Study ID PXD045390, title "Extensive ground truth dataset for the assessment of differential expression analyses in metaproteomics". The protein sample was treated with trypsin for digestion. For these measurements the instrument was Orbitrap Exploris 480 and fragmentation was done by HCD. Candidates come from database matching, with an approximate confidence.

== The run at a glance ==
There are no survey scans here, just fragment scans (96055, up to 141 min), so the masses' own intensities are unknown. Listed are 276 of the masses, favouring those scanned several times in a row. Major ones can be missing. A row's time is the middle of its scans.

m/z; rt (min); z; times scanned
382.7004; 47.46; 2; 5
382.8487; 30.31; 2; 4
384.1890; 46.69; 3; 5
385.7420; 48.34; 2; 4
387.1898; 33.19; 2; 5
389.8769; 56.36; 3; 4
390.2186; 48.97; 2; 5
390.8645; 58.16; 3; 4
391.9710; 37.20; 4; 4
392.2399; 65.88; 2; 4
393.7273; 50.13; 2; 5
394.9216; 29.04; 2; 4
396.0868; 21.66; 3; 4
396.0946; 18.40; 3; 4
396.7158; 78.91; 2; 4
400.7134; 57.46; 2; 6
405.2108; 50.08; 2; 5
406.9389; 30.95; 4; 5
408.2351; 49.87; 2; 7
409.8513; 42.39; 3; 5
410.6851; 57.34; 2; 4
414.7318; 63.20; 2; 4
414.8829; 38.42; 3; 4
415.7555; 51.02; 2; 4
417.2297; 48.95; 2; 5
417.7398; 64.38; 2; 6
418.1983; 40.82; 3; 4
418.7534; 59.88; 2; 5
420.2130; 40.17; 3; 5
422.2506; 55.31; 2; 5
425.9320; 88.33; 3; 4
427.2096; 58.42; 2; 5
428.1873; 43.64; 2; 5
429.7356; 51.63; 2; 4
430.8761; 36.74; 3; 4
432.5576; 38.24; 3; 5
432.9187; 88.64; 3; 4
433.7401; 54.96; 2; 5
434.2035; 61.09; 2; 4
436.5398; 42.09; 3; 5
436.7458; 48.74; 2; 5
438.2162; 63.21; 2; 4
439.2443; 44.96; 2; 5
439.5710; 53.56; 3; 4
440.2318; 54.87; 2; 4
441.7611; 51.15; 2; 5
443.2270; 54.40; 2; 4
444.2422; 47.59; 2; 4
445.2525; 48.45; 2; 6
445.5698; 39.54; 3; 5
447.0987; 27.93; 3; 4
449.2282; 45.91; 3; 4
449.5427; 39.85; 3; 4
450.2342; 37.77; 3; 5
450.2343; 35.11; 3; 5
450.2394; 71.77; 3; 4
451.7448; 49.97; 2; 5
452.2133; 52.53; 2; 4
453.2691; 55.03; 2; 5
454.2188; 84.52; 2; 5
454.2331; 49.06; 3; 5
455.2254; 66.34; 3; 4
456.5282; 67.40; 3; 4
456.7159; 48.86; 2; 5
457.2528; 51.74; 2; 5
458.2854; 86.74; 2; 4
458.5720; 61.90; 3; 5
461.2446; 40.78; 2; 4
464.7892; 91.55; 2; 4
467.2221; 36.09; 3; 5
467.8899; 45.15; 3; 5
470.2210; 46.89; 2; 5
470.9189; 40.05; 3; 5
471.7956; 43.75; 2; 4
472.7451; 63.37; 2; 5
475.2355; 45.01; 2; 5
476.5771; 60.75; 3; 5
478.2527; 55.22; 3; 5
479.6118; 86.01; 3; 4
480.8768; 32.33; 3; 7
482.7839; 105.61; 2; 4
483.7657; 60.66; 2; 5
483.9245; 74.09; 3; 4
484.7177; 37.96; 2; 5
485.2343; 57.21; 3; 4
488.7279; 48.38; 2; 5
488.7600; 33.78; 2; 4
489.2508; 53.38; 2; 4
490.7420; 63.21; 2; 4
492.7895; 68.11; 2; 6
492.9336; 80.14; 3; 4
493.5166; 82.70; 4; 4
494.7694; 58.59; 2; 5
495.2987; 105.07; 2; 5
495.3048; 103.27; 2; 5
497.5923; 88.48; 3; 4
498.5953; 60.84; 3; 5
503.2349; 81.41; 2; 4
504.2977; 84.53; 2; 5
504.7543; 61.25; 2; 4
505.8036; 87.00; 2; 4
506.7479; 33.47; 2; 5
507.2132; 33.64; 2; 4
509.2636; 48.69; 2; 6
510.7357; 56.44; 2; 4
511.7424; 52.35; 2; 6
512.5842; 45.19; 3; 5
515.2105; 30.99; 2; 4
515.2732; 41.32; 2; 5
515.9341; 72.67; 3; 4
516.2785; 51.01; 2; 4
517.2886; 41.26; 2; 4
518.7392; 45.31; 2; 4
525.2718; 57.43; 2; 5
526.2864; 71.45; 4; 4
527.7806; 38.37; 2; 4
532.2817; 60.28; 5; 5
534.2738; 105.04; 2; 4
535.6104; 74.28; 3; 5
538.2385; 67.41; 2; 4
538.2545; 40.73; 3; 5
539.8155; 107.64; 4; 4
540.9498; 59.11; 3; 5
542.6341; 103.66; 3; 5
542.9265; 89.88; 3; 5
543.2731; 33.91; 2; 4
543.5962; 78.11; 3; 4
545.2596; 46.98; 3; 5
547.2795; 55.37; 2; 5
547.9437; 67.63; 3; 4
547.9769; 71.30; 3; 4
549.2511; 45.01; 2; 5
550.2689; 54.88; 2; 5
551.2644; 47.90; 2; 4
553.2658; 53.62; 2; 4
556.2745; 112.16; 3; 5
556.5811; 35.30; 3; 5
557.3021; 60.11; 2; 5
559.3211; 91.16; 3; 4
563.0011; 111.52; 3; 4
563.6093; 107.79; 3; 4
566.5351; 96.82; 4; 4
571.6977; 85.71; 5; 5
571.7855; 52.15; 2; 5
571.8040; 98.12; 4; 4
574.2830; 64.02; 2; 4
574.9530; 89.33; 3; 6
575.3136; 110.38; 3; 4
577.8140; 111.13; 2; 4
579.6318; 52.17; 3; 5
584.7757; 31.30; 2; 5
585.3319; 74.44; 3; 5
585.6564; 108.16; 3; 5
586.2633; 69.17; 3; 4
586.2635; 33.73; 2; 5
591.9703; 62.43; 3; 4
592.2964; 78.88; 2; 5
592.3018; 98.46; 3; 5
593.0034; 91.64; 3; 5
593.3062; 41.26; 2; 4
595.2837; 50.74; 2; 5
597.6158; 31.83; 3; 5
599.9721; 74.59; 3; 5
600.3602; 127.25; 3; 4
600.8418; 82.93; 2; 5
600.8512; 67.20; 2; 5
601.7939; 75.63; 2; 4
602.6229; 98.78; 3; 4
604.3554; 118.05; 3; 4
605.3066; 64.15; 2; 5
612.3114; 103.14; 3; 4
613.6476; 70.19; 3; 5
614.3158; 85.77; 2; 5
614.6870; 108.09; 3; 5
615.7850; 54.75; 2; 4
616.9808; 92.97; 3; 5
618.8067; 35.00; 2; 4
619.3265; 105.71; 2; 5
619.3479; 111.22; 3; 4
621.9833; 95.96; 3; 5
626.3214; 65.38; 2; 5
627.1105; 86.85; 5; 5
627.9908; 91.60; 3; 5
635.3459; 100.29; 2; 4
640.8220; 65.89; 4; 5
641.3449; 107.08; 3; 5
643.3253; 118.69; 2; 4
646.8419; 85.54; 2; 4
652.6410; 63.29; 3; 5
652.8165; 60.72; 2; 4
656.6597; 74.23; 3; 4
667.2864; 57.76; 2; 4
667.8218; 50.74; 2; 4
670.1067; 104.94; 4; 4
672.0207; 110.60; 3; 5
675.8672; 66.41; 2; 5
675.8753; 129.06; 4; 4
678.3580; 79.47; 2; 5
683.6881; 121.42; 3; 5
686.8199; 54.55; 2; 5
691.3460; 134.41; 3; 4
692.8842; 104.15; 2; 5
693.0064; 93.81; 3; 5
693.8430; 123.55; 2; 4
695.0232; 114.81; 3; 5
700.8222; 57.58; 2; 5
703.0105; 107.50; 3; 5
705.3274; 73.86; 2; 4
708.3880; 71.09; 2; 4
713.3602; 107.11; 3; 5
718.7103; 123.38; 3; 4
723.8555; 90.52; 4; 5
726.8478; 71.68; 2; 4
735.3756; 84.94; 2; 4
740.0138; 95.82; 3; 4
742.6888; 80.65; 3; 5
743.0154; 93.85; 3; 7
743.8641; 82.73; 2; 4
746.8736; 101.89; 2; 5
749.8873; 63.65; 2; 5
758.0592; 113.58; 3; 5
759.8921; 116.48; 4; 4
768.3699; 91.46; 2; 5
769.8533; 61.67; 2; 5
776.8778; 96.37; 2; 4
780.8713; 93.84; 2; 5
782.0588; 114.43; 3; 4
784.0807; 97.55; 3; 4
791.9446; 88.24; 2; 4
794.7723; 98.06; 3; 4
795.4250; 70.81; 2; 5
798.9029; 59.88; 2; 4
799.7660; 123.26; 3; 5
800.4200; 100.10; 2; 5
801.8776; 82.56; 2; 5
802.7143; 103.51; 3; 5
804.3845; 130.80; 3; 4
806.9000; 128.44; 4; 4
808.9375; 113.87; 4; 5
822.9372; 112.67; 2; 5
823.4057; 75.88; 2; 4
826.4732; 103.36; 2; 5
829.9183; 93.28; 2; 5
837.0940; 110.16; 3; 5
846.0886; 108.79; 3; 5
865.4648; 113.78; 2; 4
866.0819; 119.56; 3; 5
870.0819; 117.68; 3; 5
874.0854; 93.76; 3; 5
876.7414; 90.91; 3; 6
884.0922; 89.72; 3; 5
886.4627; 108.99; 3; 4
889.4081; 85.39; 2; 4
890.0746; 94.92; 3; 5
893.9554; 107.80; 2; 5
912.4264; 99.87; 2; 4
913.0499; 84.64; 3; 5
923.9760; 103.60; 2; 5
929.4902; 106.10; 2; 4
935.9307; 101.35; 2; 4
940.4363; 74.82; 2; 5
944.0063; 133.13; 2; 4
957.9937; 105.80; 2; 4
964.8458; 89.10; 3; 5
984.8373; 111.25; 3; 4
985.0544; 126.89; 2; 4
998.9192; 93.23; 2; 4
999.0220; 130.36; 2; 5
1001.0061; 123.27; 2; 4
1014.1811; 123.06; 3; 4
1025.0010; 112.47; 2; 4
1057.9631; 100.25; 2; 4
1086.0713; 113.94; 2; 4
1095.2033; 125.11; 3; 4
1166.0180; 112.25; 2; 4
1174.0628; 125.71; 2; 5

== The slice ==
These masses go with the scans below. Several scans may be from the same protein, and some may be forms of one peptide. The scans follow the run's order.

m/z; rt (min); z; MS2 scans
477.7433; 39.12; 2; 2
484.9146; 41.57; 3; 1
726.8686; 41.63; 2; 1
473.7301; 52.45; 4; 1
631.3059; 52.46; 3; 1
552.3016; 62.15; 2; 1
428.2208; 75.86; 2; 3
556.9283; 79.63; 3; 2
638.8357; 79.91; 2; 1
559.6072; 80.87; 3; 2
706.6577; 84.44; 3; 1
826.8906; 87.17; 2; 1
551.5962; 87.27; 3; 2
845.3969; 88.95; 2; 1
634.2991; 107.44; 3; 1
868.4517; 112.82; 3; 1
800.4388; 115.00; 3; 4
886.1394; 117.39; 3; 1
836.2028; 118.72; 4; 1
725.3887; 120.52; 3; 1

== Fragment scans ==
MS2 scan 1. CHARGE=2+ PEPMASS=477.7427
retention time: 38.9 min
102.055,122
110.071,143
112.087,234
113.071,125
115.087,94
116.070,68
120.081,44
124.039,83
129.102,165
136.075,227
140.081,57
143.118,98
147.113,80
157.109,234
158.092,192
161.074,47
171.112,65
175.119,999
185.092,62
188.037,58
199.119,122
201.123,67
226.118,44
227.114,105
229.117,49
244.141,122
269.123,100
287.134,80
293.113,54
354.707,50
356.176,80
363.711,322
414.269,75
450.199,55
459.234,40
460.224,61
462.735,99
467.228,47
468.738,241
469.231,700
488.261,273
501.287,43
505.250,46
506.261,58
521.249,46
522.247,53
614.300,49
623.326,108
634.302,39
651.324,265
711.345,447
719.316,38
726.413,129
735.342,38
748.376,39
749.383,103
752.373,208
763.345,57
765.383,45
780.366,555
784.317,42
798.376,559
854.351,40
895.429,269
Identified fragments:
m/z 102.06: immonium E
m/z 112.09: immonium R-17
m/z 120.08: immonium F
m/z 136.08: immonium Y
m/z 157.11: y(1)-18
m/z 158.09: y(1)-17
m/z 175.12: y(1)
m/z 185.09: internal SP
m/z 227.11: b(2)-17
m/z 244.14: b(2)
m/z 287.13: y(2)-17
m/z 293.11: internal YE
m/z 356.18: y(5)^2
m/z 450.20: y(3)-17
m/z 467.23: y(3)
m/z 468.74: prec-18^2
m/z 469.23: prec-17^2
m/z 488.26: b(4)
m/z 623.33: a(5)
m/z 634.30: b(5)-17
m/z 651.32: b(5)
m/z 711.35: y(5)
m/z 752.37: a(6)
m/z 763.35: b(6)-17
m/z 780.37: b(6)
m/z 798.38: y(6)
Assignment: RSPFYER - near certain

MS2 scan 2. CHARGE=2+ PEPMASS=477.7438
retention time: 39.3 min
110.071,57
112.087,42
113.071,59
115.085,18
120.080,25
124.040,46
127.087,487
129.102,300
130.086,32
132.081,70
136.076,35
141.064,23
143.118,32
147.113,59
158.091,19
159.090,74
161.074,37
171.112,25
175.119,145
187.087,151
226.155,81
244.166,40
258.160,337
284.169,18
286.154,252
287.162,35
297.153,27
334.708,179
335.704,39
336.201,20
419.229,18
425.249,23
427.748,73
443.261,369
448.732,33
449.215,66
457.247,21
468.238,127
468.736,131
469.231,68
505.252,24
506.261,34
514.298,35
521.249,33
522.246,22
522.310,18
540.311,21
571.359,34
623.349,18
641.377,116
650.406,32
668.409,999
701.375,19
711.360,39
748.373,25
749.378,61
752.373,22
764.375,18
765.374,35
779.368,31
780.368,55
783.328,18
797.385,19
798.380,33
Same precursor as scan 1 and at about the same time. Shared peaks include that scan's b(6), y(1), y(5) and y(6).
Identified fragments:
m/z 112.09: immonium R-17
m/z 120.08: immonium F
m/z 136.08: immonium Y
m/z 158.09: y(1)-17
m/z 175.12: y(1)
m/z 286.15: y(2)-18
m/z 449.22: y(3)-18
m/z 468.74: prec-18^2
m/z 469.23: prec-17^2
m/z 711.36: y(5)
m/z 752.37: a(6)
m/z 780.37: b(6)
m/z 798.38: y(6)
Assignment: RSPFYER - very likely

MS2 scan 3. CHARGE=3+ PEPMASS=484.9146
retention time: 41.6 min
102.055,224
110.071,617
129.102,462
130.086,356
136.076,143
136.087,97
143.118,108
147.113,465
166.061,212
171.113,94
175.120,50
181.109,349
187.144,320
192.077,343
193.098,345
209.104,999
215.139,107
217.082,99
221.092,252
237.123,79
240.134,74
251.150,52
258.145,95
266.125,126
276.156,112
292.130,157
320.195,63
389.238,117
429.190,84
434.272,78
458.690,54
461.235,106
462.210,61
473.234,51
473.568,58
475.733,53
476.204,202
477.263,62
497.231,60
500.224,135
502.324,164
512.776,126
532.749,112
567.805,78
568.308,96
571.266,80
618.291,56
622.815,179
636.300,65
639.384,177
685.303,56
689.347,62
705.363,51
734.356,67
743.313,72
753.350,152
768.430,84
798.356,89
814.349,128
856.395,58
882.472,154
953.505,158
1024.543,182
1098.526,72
Identified fragments:
m/z 102.06: immonium E
m/z 110.07: immonium H
m/z 129.10: y(1)-18
m/z 130.09: y(1)-17
m/z 136.08: immonium Y
m/z 147.11: y(1)
m/z 181.11: a(2)
m/z 193.10: internal GY-28
m/z 209.10: b(2)
m/z 221.09: internal GY
m/z 251.15: internal HL
m/z 258.15: y(2)-18
m/z 266.13: b(3)
m/z 276.16: y(2)
m/z 292.13: internal GYA
m/z 320.20: y(5)^2
m/z 389.24: y(3)
m/z 429.19: b(4)
m/z 461.24: y(12)^3
m/z 476.20: b(9)^2
m/z 500.22: b(5)
m/z 502.32: y(4)
m/z 512.78: y(9)^2
m/z 532.75: b(10)^2
m/z 571.27: b(6)
m/z 622.82: y(11)^2
m/z 639.38: y(5)
m/z 685.30: b(7)
m/z 768.43: y(6)
m/z 814.35: b(8)
m/z 882.47: y(7)
m/z 953.51: y(8)
m/z 1024.54: y(9)
Assignment: AHGYAANEHLLEK - near certain

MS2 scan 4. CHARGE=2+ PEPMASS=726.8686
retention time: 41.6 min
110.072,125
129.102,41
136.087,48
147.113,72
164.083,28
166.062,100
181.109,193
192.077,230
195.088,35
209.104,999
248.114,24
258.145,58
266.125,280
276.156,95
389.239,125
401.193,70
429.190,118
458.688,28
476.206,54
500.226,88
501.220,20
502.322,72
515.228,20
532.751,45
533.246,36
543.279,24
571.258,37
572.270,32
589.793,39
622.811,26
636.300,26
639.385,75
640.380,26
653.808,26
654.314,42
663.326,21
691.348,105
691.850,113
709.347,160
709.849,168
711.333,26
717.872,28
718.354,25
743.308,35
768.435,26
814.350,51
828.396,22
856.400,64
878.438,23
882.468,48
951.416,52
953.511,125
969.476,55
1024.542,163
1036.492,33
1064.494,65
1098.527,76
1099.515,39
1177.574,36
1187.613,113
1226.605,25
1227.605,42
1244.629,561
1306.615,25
The same neutral mass as scan 3, in a different charge state and at about the same time. Shared peaks include scan 3's y(3), y(4), y(5), y(6), y(7), y(8), y(9) and y(11)^2.
Identified fragments:
m/z 110.07: immonium H
m/z 129.10: y(1)-18
m/z 147.11: y(1)
m/z 181.11: a(2)
m/z 195.09: internal HG
m/z 209.10: b(2)
m/z 248.11: b(3)-18
m/z 258.15: y(2)-18
m/z 266.13: b(3)
m/z 276.16: y(2)
m/z 389.24: y(3)
m/z 401.19: a(4)
m/z 429.19: b(4)
m/z 476.21: b(9)^2
m/z 500.23: b(5)
m/z 502.32: y(4)
m/z 532.75: b(10)^2
m/z 571.26: b(6)
m/z 622.81: y(11)^2
m/z 639.39: y(5)
m/z 653.81: b(12)^2
m/z 654.31: b(12)^2 M+1
m/z 691.35: y(12)^2
m/z 691.85: y(12)^2 M+1
m/z 718.35: prec-17^2
m/z 768.44: y(6)
m/z 814.35: b(8)
m/z 882.47: y(7)
m/z 951.42: b(9)
m/z 953.51: y(8)
m/z 1024.54: y(9)
m/z 1036.49: a(10)
m/z 1064.49: b(10)
m/z 1177.57: b(11)
m/z 1187.61: y(10)
m/z 1226.61: y(11)-18
m/z 1227.61: y(11)-17
m/z 1244.63: y(11)
m/z 1306.62: b(12)
Assignment: AHGYAANEHLLEK - near certain

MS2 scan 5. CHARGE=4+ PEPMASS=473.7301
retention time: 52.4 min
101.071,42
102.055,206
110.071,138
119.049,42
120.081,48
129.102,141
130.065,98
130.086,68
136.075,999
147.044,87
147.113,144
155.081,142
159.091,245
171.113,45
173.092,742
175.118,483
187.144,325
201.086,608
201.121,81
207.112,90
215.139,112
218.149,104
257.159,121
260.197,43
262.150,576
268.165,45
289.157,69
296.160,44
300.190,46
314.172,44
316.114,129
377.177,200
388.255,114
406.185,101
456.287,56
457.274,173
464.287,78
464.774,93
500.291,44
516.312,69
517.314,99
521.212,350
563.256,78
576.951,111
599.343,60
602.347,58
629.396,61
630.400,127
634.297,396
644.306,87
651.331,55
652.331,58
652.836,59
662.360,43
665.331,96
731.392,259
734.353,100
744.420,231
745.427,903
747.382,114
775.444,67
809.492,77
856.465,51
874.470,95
Identified fragments:
m/z 102.06: immonium E
m/z 136.08: immonium Y
m/z 159.09: immonium W
m/z 175.12: y(1)
m/z 207.11: a(2)
m/z 262.15: y(2)
m/z 377.18: y(3)
m/z 563.26: y(4)
m/z 576.95: y(14)^3
m/z 644.31: y(10)^2
m/z 665.33: b(11)^2
Assignment: YADRVPVRENEWDSR - very likely
Likely also present: AEDLQGLAK (2+, m/z 472.76): y(1) 147.11, b(2) 201.09, y(2) 218.15, b(3) 316.11, y(4) 388.26, y(5) 516.31, y(6) 629.40, y(7) 744.42

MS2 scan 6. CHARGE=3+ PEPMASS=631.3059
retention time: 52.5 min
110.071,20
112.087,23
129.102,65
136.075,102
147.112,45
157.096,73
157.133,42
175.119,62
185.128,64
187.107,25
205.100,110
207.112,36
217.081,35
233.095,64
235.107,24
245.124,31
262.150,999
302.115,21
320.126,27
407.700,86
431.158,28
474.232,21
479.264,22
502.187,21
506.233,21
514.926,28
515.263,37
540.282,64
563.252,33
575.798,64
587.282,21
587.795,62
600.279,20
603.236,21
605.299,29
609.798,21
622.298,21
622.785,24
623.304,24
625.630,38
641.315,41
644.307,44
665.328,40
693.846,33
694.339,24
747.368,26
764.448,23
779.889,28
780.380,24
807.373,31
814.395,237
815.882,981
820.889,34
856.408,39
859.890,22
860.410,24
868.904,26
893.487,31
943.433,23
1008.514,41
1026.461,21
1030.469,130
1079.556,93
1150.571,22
The same neutral mass as scan 5, at another charge and at about the same time. The peaks in common include that scan's b(11)^2, y(1), y(2), y(4) and y(10)^2.
Identified fragments:
m/z 112.09: immonium R-17
m/z 136.08: immonium Y
m/z 175.12: y(1)
m/z 207.11: a(2)
m/z 235.11: b(2)
m/z 245.12: y(2)-17
m/z 262.15: y(2)
m/z 302.12: internal WD
m/z 431.16: internal EWD
m/z 479.26: b(8)^2
m/z 506.23: b(4)
m/z 514.93: y(12)^3
m/z 515.26: y(12)^3 M+1
m/z 563.25: y(4)
m/z 605.30: b(5)
m/z 625.63: prec-17^3
m/z 644.31: y(10)^2
m/z 665.33: b(11)^2
m/z 693.85: y(11)^2
m/z 807.37: b(13)-17^2
m/z 815.88: b(13)^2
m/z 820.89: y(13)-17^2
m/z 856.41: y(14)-17^2
Assignment: YADRVPVRENEWDSR - near certain

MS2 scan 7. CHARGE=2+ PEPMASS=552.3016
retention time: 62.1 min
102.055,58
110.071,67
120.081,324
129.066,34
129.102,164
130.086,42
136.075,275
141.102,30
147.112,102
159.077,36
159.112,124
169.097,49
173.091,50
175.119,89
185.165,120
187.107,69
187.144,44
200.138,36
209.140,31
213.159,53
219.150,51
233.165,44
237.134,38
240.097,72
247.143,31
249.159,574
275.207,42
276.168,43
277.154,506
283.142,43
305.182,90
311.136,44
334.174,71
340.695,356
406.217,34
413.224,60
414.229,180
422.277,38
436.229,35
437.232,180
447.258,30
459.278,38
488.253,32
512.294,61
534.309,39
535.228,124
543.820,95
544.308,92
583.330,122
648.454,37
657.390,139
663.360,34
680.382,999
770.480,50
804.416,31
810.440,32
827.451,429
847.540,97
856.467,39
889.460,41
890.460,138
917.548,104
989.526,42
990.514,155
Identified fragments:
m/z 110.07: immonium H
m/z 120.08: immonium F
m/z 136.08: immonium Y
m/z 141.10: internal PA-28
m/z 169.10: internal PA
m/z 175.12: y(1)
m/z 209.14: internal VH-28
m/z 237.13: internal VH
m/z 249.16: a(2)
m/z 276.17: y(2)
m/z 277.15: b(2)
m/z 283.14: internal YF-28
m/z 311.14: internal YF
m/z 340.70: y(6)^2
m/z 413.22: y(3)
m/z 414.23: y(7)^2
m/z 512.29: y(4)
m/z 583.33: y(5)
m/z 663.36: y(6)-17
m/z 680.38: y(6)
m/z 827.45: y(7)
m/z 990.51: y(8)
Assignment: IYFPAVHTR - near certain
Likely also present: SVFIIGPDKK (2+, m/z 552.32): y(1) 147.11, b(2) 187.11, y(2) 275.21, b(3) 334.17, b(4) 447.26, y(5) 544.31, y(6) 657.39, y(7) 770.48, y(8) 917.55

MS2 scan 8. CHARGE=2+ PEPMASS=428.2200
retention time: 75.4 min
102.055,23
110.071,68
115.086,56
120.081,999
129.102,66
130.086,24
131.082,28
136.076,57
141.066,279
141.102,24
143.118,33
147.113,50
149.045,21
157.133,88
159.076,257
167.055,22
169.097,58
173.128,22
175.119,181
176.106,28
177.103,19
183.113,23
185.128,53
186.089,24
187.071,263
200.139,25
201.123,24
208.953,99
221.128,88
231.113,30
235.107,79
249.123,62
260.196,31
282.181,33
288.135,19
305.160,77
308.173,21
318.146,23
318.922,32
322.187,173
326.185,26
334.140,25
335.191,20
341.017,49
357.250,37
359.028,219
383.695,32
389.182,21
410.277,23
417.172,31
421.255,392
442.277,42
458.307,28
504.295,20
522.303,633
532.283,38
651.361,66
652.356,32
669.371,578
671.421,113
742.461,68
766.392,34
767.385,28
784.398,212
Identified fragments:
m/z 120.08: immonium F
m/z 159.08: a(2)
m/z 173.13: internal TV-28
m/z 175.12: y(1)
m/z 183.11: internal TV-18
m/z 187.07: b(2)
m/z 201.12: internal TV
m/z 221.13: internal FT-28
m/z 231.11: internal FT-18
m/z 249.12: internal FT
m/z 305.16: y(2)-17
m/z 322.19: y(2)
m/z 326.19: y(5)-18^2
m/z 334.14: b(3)
m/z 335.19: y(5)^2
m/z 383.70: y(6)-18^2
m/z 417.17: b(4)-18
m/z 421.26: y(3)
m/z 504.30: y(4)-18
m/z 522.30: y(4)
m/z 651.36: y(5)-18
m/z 669.37: y(5)
m/z 766.39: y(6)-18
m/z 784.40: y(6)
Assignment: ADFTVFR - near certain

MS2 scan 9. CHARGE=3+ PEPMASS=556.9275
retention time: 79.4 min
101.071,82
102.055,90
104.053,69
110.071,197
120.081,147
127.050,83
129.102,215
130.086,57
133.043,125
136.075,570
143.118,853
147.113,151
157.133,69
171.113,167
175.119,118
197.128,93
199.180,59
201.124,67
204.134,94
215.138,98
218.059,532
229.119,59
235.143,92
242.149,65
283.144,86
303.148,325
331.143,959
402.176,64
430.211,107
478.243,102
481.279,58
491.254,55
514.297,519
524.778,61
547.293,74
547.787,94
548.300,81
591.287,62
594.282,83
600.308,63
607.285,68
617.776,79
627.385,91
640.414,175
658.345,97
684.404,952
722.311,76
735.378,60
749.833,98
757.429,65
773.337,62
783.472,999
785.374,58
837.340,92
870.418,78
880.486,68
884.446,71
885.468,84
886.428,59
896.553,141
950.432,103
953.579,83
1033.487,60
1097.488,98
Identified fragments:
m/z 102.06: immonium E
m/z 104.05: immonium M
m/z 110.07: immonium H
m/z 120.08: immonium F
m/z 136.08: immonium Y
m/z 143.12: a(2)
m/z 171.11: b(2)
m/z 175.12: y(1)
m/z 402.18: internal YTH
m/z 478.24: y(4)
m/z 607.29: y(5)
m/z 617.78: y(10)^2
m/z 722.31: y(6)
m/z 749.83: y(12)^2
m/z 773.34: y(7)-64
m/z 837.34: y(7)
m/z 886.43: y(8)-64
m/z 1033.49: y(9)-64
m/z 1097.49: y(9)
Assignment: GIYTHFLDDEGM[Oxidation]VR - near certain
Likely also present: C[Carbamidomethyl]GIVGLPNVGK (2+, m/z 557.31): y(1) 147.11, y(2) 204.13, b(2) 218.06, b(3) 331.14, b(4) 430.21, y(5) 514.30, y(6) 627.39, y(7) 684.40, y(8) 783.47, y(9) 896.55, y(10) 953.58

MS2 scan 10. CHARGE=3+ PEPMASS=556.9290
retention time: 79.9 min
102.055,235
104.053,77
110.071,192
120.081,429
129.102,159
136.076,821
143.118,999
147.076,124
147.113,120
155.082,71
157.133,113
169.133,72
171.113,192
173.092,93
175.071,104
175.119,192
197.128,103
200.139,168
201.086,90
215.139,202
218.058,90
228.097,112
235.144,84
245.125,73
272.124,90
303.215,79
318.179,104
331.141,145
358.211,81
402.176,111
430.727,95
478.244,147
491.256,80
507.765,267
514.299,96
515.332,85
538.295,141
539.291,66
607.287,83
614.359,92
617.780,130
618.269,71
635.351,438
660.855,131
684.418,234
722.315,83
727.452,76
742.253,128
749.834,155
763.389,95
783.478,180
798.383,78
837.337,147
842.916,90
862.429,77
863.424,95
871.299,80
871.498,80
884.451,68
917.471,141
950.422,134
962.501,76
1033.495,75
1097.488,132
The same precursor as scan 9 and at about the same time. Shared peaks include scan 9's y(1), y(4), y(5), y(6), y(7), y(9), y(10)^2 and y(12)^2.
Identified fragments:
m/z 102.06: immonium E
m/z 104.05: immonium M
m/z 110.07: immonium H
m/z 120.08: immonium F
m/z 136.08: immonium Y
m/z 143.12: a(2)
m/z 171.11: b(2)
m/z 175.12: y(1)
m/z 402.18: internal YTH
m/z 478.24: y(4)
m/z 607.29: y(5)
m/z 617.78: y(10)^2
m/z 722.32: y(6)
m/z 749.83: y(12)^2
m/z 837.34: y(7)
m/z 950.42: y(8)
m/z 1033.50: y(9)-64
m/z 1097.49: y(9)
Assignment: GIYTHFLDDEGM[Oxidation]VR - near certain

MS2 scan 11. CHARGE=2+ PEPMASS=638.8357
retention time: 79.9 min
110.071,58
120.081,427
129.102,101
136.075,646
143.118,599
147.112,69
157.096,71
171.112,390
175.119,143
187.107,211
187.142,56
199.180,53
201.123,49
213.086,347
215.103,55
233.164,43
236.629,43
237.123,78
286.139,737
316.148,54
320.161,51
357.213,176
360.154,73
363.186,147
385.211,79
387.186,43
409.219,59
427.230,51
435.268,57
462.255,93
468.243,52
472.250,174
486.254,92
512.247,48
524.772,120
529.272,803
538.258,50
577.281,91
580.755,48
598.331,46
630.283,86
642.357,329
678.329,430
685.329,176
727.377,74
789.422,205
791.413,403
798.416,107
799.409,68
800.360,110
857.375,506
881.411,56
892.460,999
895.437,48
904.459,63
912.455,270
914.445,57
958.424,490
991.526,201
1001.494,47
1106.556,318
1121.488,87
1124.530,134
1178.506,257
Identified fragments:
m/z 129.10: y(1)-18
m/z 143.12: a(2)
m/z 147.11: y(1)
m/z 171.11: b(2)
m/z 286.14: b(3)
m/z 316.15: internal DVT
m/z 357.21: a(4)
m/z 363.19: y(3)
m/z 385.21: b(4)
m/z 462.26: y(4)
m/z 468.24: b(5)-18
m/z 486.25: b(5)
m/z 577.28: y(5)
m/z 678.33: y(6)
m/z 791.41: y(7)
m/z 892.46: y(8)
m/z 991.53: y(9)
m/z 1106.56: y(10)
Assignment: GLDVTITDVSEK - near certain
Likely also present: LLAHYEANPDFIGPAER (3+, m/z 638.32): y(1) 175.12, b(4) 435.27, y(4) 472.25, y(5) 529.27, b(5) 598.33, y(6) 642.36, b(6) 727.38, y(7) 789.42, b(7) 798.42, b(8) 912.46, b(10) 1124.53

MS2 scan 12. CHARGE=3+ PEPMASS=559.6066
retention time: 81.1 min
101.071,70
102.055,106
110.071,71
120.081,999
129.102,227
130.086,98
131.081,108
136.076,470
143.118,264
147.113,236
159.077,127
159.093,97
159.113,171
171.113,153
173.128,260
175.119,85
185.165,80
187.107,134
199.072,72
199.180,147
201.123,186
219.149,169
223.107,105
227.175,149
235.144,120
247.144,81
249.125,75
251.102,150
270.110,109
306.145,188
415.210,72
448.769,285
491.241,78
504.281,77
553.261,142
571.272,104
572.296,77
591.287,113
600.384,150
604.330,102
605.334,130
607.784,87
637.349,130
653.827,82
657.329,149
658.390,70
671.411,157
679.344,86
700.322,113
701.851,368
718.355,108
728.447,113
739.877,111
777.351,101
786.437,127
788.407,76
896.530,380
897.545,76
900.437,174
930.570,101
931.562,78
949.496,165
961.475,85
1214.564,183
Identified fragments:
m/z 101.07: immonium Q
m/z 102.06: immonium E
m/z 110.07: immonium H
m/z 129.10: y(1)-18
m/z 130.09: y(1)-17
m/z 136.08: immonium Y
m/z 147.11: y(1)
m/z 159.09: immonium W
m/z 173.13: a(2)
m/z 201.12: b(2)
m/z 415.21: y(3)
m/z 607.78: y(10)^2
m/z 657.33: y(5)
m/z 900.44: y(7)
m/z 1214.56: y(10)
Assignment: ISYVGEQGWELHMK - near certain

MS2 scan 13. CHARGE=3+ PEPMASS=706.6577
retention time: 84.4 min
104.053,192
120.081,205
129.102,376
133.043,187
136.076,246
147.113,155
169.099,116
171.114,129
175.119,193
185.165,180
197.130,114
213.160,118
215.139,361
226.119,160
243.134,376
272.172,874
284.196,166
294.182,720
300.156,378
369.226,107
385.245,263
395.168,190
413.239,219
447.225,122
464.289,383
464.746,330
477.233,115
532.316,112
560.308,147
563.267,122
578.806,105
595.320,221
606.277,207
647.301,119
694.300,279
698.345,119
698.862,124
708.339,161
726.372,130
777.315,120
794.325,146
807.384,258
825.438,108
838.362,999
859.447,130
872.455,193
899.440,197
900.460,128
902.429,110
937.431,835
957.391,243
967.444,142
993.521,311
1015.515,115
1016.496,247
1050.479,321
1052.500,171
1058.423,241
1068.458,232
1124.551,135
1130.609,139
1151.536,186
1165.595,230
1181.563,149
Identified fragments:
m/z 104.05: immonium M
m/z 129.10: y(1)-18
m/z 133.04: immonium C(cam)
m/z 147.11: y(1)
m/z 395.17: b(3)
m/z 477.23: y(4)
m/z 563.27: b(5)
m/z 606.28: y(5)
m/z 647.30: y(11)-18^2
m/z 694.30: b(6)
m/z 807.38: b(7)
m/z 838.36: y(7)
m/z 937.43: y(8)
m/z 1068.46: b(9)
m/z 1181.56: b(10)
Assignment: EHQPAMLC[Carbamidomethyl]TLVMTENTDK - near certain

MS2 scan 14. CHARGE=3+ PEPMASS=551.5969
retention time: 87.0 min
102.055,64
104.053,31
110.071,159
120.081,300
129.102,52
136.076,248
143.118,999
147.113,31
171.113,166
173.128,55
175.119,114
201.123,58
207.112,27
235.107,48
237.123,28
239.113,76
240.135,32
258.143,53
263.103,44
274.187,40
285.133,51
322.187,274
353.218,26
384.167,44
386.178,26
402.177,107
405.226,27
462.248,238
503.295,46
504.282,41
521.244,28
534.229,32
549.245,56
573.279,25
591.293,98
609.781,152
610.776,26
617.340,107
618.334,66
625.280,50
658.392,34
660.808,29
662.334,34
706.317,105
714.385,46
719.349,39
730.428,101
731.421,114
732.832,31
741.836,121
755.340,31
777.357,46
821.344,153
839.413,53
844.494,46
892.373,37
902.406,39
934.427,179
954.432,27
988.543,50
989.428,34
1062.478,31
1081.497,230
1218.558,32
Compared with scan 9, this peptide measures about 15.99 Da lighter. The peaks in common include that scan's b(2) and y(1). Moved by the same mass: that scan's y(4) to 462.25, y(5) to 591.29, y(6) to 706.32, y(7) to 821.34, y(9) to 1081.50.
Identified fragments:
m/z 102.06: immonium E
m/z 104.05: immonium M
m/z 110.07: immonium H
m/z 120.08: immonium F
m/z 136.08: immonium Y
m/z 143.12: a(2)
m/z 171.11: b(2)
m/z 175.12: y(1)
m/z 239.11: internal TH
m/z 274.19: y(2)
m/z 285.13: internal HF
m/z 384.17: internal YTH-18
m/z 402.18: internal YTH
m/z 405.23: y(3)
m/z 462.25: y(4)
m/z 549.25: internal YTHF
m/z 573.28: y(5)-18
m/z 591.29: y(5)
m/z 609.78: y(10)^2
m/z 706.32: y(6)
m/z 719.35: b(6)
m/z 732.83: y(12)-18^2
m/z 741.84: y(12)^2
m/z 821.34: y(7)
m/z 934.43: y(8)
m/z 1062.48: b(9)
m/z 1081.50: y(9)
m/z 1218.56: y(10)
Assignment: GIYTHFLDDEGMVR - near certain

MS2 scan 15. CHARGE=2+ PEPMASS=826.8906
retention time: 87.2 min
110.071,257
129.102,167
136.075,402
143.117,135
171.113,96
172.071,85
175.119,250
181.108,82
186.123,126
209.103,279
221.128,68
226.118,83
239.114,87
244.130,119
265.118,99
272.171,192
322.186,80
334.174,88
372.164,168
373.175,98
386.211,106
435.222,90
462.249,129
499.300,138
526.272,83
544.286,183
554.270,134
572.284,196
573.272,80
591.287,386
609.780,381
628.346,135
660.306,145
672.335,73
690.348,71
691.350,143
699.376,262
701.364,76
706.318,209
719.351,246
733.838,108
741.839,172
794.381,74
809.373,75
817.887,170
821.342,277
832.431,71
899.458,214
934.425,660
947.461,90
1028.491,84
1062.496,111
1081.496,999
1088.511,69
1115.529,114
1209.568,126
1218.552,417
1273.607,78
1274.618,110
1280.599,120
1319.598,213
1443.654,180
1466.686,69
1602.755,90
The same neutral mass as scan 14, at another charge and at about the same time. Shared peaks include that scan's y(5), y(6), y(7), y(8), y(9), y(10), y(10)^2 and y(12)^2.
Identified fragments:
m/z 110.07: immonium H
m/z 136.08: immonium Y
m/z 143.12: a(2)
m/z 171.11: b(2)
m/z 175.12: y(1)
m/z 239.11: internal TH
m/z 265.12: internal YT
m/z 334.17: b(3)
m/z 435.22: b(4)
m/z 462.25: y(4)
m/z 544.29: a(5)
m/z 554.27: b(5)-18
m/z 572.28: b(5)
m/z 573.27: y(5)-18
m/z 591.29: y(5)
m/z 609.78: y(10)^2
m/z 660.31: y(11)^2
m/z 691.35: a(6)
m/z 706.32: y(6)
m/z 719.35: b(6)
m/z 741.84: y(12)^2
m/z 817.89: prec-18^2
m/z 821.34: y(7)
m/z 832.43: b(7)
m/z 934.43: y(8)
m/z 947.46: b(8)
m/z 1062.50: b(9)
m/z 1081.50: y(9)
m/z 1218.55: y(10)
m/z 1319.60: y(11)
Assignment: GIYTHFLDDEGMVR - near certain

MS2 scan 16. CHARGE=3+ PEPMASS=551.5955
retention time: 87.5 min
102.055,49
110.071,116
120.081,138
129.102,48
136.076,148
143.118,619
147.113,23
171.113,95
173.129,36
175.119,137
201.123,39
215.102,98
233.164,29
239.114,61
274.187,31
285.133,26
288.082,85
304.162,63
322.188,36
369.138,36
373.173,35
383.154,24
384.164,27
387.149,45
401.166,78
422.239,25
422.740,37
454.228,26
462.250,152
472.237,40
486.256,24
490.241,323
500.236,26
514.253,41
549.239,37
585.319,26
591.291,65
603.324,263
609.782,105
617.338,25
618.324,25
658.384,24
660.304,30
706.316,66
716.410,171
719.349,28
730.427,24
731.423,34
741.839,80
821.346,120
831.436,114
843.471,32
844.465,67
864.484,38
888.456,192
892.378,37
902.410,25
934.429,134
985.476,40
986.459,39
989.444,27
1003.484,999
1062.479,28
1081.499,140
The same neutral mass as scan 15, at another charge and at about the same time. Recurring here: scan 15's y(5), y(6), y(7), y(8), y(9), y(10)^2, y(11)^2 and y(12)^2.
Identified fragments:
m/z 102.06: immonium E
m/z 110.07: immonium H
m/z 120.08: immonium F
m/z 136.08: immonium Y
m/z 143.12: a(2)
m/z 171.11: b(2)
m/z 175.12: y(1)
m/z 274.19: y(2)
m/z 462.25: y(4)
m/z 591.29: y(5)
m/z 609.78: y(10)^2
m/z 660.30: y(11)^2
m/z 706.32: y(6)
m/z 719.35: b(6)
m/z 741.84: y(12)^2
m/z 821.35: y(7)
m/z 934.43: y(8)
m/z 1062.48: b(9)
m/z 1081.50: y(9)
Assignment: GIYTHFLDDEGMVR - near certain

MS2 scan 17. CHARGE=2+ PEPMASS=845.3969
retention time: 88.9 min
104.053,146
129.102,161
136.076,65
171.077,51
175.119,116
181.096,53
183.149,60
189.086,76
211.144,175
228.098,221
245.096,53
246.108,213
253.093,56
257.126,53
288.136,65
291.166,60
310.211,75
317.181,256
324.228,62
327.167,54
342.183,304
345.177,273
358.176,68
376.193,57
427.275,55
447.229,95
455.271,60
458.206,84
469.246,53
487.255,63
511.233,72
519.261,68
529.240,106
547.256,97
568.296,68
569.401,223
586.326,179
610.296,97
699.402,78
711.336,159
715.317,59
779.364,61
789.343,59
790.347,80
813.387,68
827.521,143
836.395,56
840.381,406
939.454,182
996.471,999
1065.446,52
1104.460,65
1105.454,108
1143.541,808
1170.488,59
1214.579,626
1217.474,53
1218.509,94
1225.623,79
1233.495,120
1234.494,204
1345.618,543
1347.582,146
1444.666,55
Identified fragments:
m/z 104.05: immonium M
m/z 136.08: immonium Y
m/z 171.08: b(2)-18
m/z 175.12: y(1)
m/z 189.09: b(2)
m/z 228.10: b(3)-18
m/z 246.11: b(3)
m/z 288.14: internal GVM
m/z 317.18: a(4)
m/z 327.17: b(4)-18
m/z 345.18: b(4)
m/z 376.19: y(3)
m/z 447.23: y(4)
m/z 458.21: b(5)-18
m/z 519.26: a(6)
m/z 529.24: b(6)-18
m/z 547.26: b(6)
m/z 610.30: y(5)
m/z 711.34: y(6)
m/z 836.40: prec-18^2
m/z 840.38: y(7)
m/z 939.45: y(8)
m/z 996.47: y(9)
m/z 1143.54: y(10)
m/z 1214.58: y(11)
m/z 1345.62: y(12)
Assignment: STGVMAFGVETYANSR - near certain

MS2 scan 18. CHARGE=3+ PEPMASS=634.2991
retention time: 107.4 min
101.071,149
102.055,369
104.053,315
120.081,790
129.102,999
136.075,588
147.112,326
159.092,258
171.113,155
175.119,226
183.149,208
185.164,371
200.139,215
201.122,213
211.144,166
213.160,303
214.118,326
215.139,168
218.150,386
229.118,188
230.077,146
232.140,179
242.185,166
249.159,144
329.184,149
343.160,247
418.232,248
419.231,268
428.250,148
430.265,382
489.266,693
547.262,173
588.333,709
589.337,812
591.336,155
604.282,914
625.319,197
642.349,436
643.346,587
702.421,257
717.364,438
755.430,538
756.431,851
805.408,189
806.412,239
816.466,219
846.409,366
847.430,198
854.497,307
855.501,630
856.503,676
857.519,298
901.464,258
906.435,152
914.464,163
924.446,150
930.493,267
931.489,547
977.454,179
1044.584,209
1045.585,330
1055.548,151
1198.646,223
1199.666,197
Identified fragments:
m/z 102.06: a(1)
m/z 104.05: immonium M
m/z 120.08: immonium F
m/z 136.08: immonium Y
m/z 159.09: immonium W
m/z 175.12: y(1)
m/z 547.26: y(4)
m/z 604.28: y(5)
m/z 717.36: y(6)
m/z 846.41: y(7)
m/z 906.44: b(8)-18
m/z 924.45: b(8)
m/z 977.45: y(8)
Assignment: EKELGGYFMELGGWER - very likely
Likely also present: IKADDVIVIDNLVAAEAK (3+, m/z 633.03): y(1) 147.11, y(2) 218.15, b(2) 242.19, y(4) 418.23, b(4) 428.25, y(5) 489.27, y(6) 588.33, b(6) 642.35, b(7) 755.43, b(8) 854.50, y(9) 930.49

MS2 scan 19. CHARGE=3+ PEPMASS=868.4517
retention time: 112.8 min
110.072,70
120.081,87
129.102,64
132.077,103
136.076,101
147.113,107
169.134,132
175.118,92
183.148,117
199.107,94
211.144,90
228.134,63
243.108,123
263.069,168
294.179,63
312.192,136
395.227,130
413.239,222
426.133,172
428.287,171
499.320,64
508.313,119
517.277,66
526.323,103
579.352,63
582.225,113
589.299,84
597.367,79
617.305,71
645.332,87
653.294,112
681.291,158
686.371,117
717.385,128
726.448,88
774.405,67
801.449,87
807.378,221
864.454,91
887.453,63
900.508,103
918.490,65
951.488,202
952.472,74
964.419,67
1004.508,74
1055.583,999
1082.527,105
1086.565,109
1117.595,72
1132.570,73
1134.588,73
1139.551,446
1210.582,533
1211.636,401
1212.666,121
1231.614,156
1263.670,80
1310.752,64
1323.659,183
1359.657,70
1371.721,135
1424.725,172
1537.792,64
Identified fragments:
m/z 136.08: immonium Y
m/z 175.12: y(1)
m/z 589.30: y(5)
m/z 686.37: y(13)^2
m/z 801.45: y(7)
m/z 807.38: b(7)
m/z 900.51: y(8)
m/z 1086.57: y(10)
m/z 1231.61: b(11)
m/z 1371.72: y(13)
Assignment: RYPVGSM[Oxidation]PVIDPSTGEVLVDELGR picked at isotope +1 - likely

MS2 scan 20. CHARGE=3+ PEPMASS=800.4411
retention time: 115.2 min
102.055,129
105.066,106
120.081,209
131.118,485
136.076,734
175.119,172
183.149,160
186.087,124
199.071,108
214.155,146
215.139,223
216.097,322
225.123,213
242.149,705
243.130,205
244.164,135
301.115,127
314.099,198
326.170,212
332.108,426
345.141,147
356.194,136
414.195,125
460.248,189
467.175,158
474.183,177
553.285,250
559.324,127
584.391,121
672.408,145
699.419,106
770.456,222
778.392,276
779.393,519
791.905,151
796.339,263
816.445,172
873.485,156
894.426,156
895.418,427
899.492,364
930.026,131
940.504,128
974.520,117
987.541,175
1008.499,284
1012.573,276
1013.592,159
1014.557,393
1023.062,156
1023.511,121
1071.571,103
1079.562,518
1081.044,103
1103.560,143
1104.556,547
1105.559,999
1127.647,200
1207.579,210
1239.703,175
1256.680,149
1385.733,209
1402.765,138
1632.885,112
Identified fragments:
m/z 102.06: immonium E
m/z 136.08: immonium Y
m/z 214.16: a(2)
m/z 225.12: b(2)-17
m/z 242.15: b(2)
m/z 244.16: y(2)
m/z 301.12: internal NAD
m/z 356.19: b(3)
m/z 414.20: internal NADL
m/z 584.39: y(5)
m/z 699.42: y(6)
m/z 770.46: y(7)
m/z 816.45: y(14)^2
m/z 899.49: y(8)
m/z 1012.57: y(9)
m/z 1079.56: y(19)^2
m/z 1239.70: y(11)
m/z 1385.73: y(12)-17
m/z 1402.77: y(12)
Assignment: LQNADLLTQYNLIEADLARPK - very likely

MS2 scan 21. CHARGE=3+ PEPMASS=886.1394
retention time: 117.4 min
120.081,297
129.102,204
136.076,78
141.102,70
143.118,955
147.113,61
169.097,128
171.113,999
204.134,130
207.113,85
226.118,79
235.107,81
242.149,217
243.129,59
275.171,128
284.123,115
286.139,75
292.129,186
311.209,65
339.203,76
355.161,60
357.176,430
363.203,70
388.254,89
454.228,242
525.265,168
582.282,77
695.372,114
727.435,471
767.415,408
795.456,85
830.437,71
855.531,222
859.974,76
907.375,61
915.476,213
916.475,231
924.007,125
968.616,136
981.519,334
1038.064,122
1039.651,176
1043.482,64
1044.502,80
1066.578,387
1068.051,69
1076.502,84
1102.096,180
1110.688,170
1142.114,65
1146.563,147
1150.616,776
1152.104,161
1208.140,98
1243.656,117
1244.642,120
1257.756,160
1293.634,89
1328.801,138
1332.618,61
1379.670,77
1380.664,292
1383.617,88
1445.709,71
Identified fragments:
m/z 120.08: immonium F
m/z 129.10: y(1)-18
m/z 141.10: internal PA-28
m/z 143.12: a(2)
m/z 147.11: y(1)
m/z 169.10: internal PA
m/z 171.11: b(2)
m/z 204.13: y(2)
m/z 226.12: internal PAG
m/z 242.15: b(3)
m/z 275.17: y(3)
m/z 284.12: internal ADP
m/z 286.14: internal VAD
m/z 339.20: internal PAGL
m/z 355.16: internal ADPA
m/z 357.18: b(4)
m/z 388.25: y(4)
m/z 454.23: b(5)
m/z 525.27: b(6)
m/z 582.28: b(7)
m/z 695.37: b(8)
m/z 727.44: y(7)
m/z 795.46: y(15)^2
m/z 855.53: y(8)
m/z 859.97: y(16)^2
m/z 924.01: y(17)^2
m/z 968.62: y(9)
m/z 981.52: y(18)^2
m/z 1038.06: y(19)^2
m/z 1039.65: y(10)
m/z 1066.58: y(20)^2
m/z 1102.10: y(21)^2
m/z 1110.69: y(11)
m/z 1142.11: y(22)-17^2
m/z 1150.62: y(22)^2
m/z 1208.14: y(23)^2
m/z 1243.66: y(24)^2
m/z 1257.76: y(12)
m/z 1328.80: y(13)
Assignment: AVADPAGLDQENFAFAAIKPIEIAGK - near certain

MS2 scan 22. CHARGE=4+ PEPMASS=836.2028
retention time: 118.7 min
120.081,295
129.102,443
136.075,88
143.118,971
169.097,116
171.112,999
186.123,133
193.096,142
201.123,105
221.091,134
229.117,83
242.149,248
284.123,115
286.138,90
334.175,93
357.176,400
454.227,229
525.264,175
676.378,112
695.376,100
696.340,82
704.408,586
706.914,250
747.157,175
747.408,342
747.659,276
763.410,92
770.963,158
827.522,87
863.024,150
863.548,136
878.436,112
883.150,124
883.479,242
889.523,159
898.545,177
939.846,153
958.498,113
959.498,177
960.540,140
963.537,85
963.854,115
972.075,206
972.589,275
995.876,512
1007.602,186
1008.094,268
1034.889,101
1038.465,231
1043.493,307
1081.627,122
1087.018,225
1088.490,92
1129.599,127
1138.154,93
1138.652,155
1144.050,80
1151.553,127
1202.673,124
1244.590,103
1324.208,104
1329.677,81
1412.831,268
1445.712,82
Against scan 21, the neutral mass is about 685.39 Da heavier. Recurring here: scan 21's b(2), b(3), b(4), b(5), b(6) and b(8). Shifted by that mass, divided by the ion's charge: that scan's y(2) to 889.52 (y(8) here), y(7) to 1412.83 (y(13) here), y(15)^2 to 1138.15 (y(21)^2 here), y(18)^2 to 1324.21 (y(24)^2 here).
Identified fragments:
m/z 120.08: immonium F
m/z 143.12: a(2)
m/z 169.10: internal PA
m/z 171.11: b(2)
m/z 186.12: internal GK
m/z 229.12: internal LD
m/z 242.15: b(3)
m/z 284.12: internal ADP
m/z 286.14: internal VAD
m/z 357.18: b(4)
m/z 454.23: b(5)
m/z 525.26: b(6)
m/z 695.38: b(8)
m/z 704.41: y(6)
m/z 706.91: y(13)^2
m/z 770.96: y(14)^2
m/z 863.02: y(16)^2
m/z 883.15: y(24)^3
m/z 883.48: y(24)^3 M+1
m/z 889.52: y(8)
m/z 898.55: y(17)^2
m/z 939.85: y(26)^3
m/z 963.54: y(27)^3
m/z 972.08: y(18)^2
m/z 995.88: y(28)^3
m/z 1007.60: y(19)^2
m/z 1138.15: y(21)^2
m/z 1138.65: y(21)^2 M+1
m/z 1202.67: y(11)
m/z 1324.21: y(24)^2
m/z 1412.83: y(13)
Assignment: AVADPAGLDQENFAFAAIKPIEIAGKPITAFR - near certain
Likely also present: ISGDGGQTFGPVQILC[Carbamidomethyl]DSPGTFVR (3+, m/z 836.75): b(2) 201.12, y(6) 676.38, y(7) 763.41, y(8) 878.44, y(9) 1038.47, y(10) 1151.55, b(13) 1244.59

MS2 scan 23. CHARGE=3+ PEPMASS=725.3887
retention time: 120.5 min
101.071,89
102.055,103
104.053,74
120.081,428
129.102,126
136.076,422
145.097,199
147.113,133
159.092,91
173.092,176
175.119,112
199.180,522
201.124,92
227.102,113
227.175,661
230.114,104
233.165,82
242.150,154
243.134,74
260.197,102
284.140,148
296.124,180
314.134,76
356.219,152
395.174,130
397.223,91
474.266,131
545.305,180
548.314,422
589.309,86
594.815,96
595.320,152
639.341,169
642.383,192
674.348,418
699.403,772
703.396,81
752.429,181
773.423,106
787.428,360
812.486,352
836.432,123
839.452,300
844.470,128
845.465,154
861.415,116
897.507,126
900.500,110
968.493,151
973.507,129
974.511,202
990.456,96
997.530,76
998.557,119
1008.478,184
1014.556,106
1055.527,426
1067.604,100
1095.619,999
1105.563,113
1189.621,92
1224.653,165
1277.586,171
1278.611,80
Compared with scan 20, this peptide measures about 225.16 Da lighter. The peaks in common include that scan's b(2). Moved by the same mass: scan 20's y(6) to 474.27 (y(4) here), y(7) to 545.31 (y(5) here), y(8) to 674.35 (y(6) here), y(9) to 787.43 (y(7) here), y(11) to 1014.56 (y(9) here).
Identified fragments:
m/z 101.07: immonium Q
m/z 102.06: immonium E
m/z 136.08: immonium Y
m/z 175.12: y(1)
m/z 242.15: b(2)
m/z 474.27: y(4)
m/z 545.31: y(5)
m/z 589.31: y(10)^2
m/z 674.35: y(6)
m/z 787.43: y(7)
m/z 997.53: b(9)
m/z 1014.56: y(9)
Assignment: LQNADLLTQYNLIEADLAR - near certain

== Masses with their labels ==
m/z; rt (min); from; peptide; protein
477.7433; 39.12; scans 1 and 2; RSPFYER; Dehydrogenase (Q1M6F0)
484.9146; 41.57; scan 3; AHGYAANEHLLEK; Dehydrogenase (Q1M6F0)
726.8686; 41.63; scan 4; AHGYAANEHLLEK; Dehydrogenase (Q1M6F0)
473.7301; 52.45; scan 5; YADRVPVRENEWDSR; Dehydrogenase (Q1M6F0)
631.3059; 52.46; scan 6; YADRVPVRENEWDSR; Dehydrogenase (Q1M6F0)
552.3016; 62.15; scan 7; IYFPAVHTR; Dehydrogenase (Q1M6F0)
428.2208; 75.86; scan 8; ADFTVFR; Dehydrogenase (Q1M6F0)
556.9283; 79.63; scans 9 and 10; GIYTHFLDDEGM[Oxidation]VR; Dehydrogenase (Q1M6F0)
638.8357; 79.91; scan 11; GLDVTITDVSEK; Dehydrogenase (Q1M6F0)
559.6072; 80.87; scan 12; ISYVGEQGWELHMK; Dehydrogenase (Q1M6F0)
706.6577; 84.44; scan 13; EHQPAMLC[Carbamidomethyl]TLVMTENTDK; Dehydrogenase (Q1M6F0)
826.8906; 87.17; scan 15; GIYTHFLDDEGMVR; Dehydrogenase (Q1M6F0)
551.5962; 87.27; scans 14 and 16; GIYTHFLDDEGMVR; Dehydrogenase (Q1M6F0)
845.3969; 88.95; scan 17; STGVMAFGVETYANSR; Dehydrogenase (Q1M6F0)
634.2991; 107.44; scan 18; EKELGGYFMELGGWER; Dehydrogenase (Q1M6F0)
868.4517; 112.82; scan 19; RYPVGSM[Oxidation]PVIDPSTGEVLVDELGR picked at isotope +1 (uncertain); Dehydrogenase (Q1M6F0), if the peptide is right
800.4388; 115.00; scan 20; LQNADLLTQYNLIEADLARPK; Dehydrogenase (Q1M6F0)
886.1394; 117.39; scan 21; AVADPAGLDQENFAFAAIKPIEIAGK; Dehydrogenase (Q1M6F0)
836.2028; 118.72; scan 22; AVADPAGLDQENFAFAAIKPIEIAGKPITAFR; Dehydrogenase (Q1M6F0)
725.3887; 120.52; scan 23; LQNADLLTQYNLIEADLAR; Dehydrogenase (Q1M6F0)

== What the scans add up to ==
- Scans 1, 2, 3, 4, 5, 6, 7, 8, 9, 10, 11, 12, 13, 14, 15, 16, 17, 18, 20, 21, 22 and 23: 15 peptides of Dehydrogenase (pRL110236, Q1M6F0, Rhizobium johnstonii). These scans cover residues 421-429, 440-490, 546-566, 595-606, 624-669, 682-697, 705-725 and 744-761 of its 853 residues. Scan 19 may belong here too.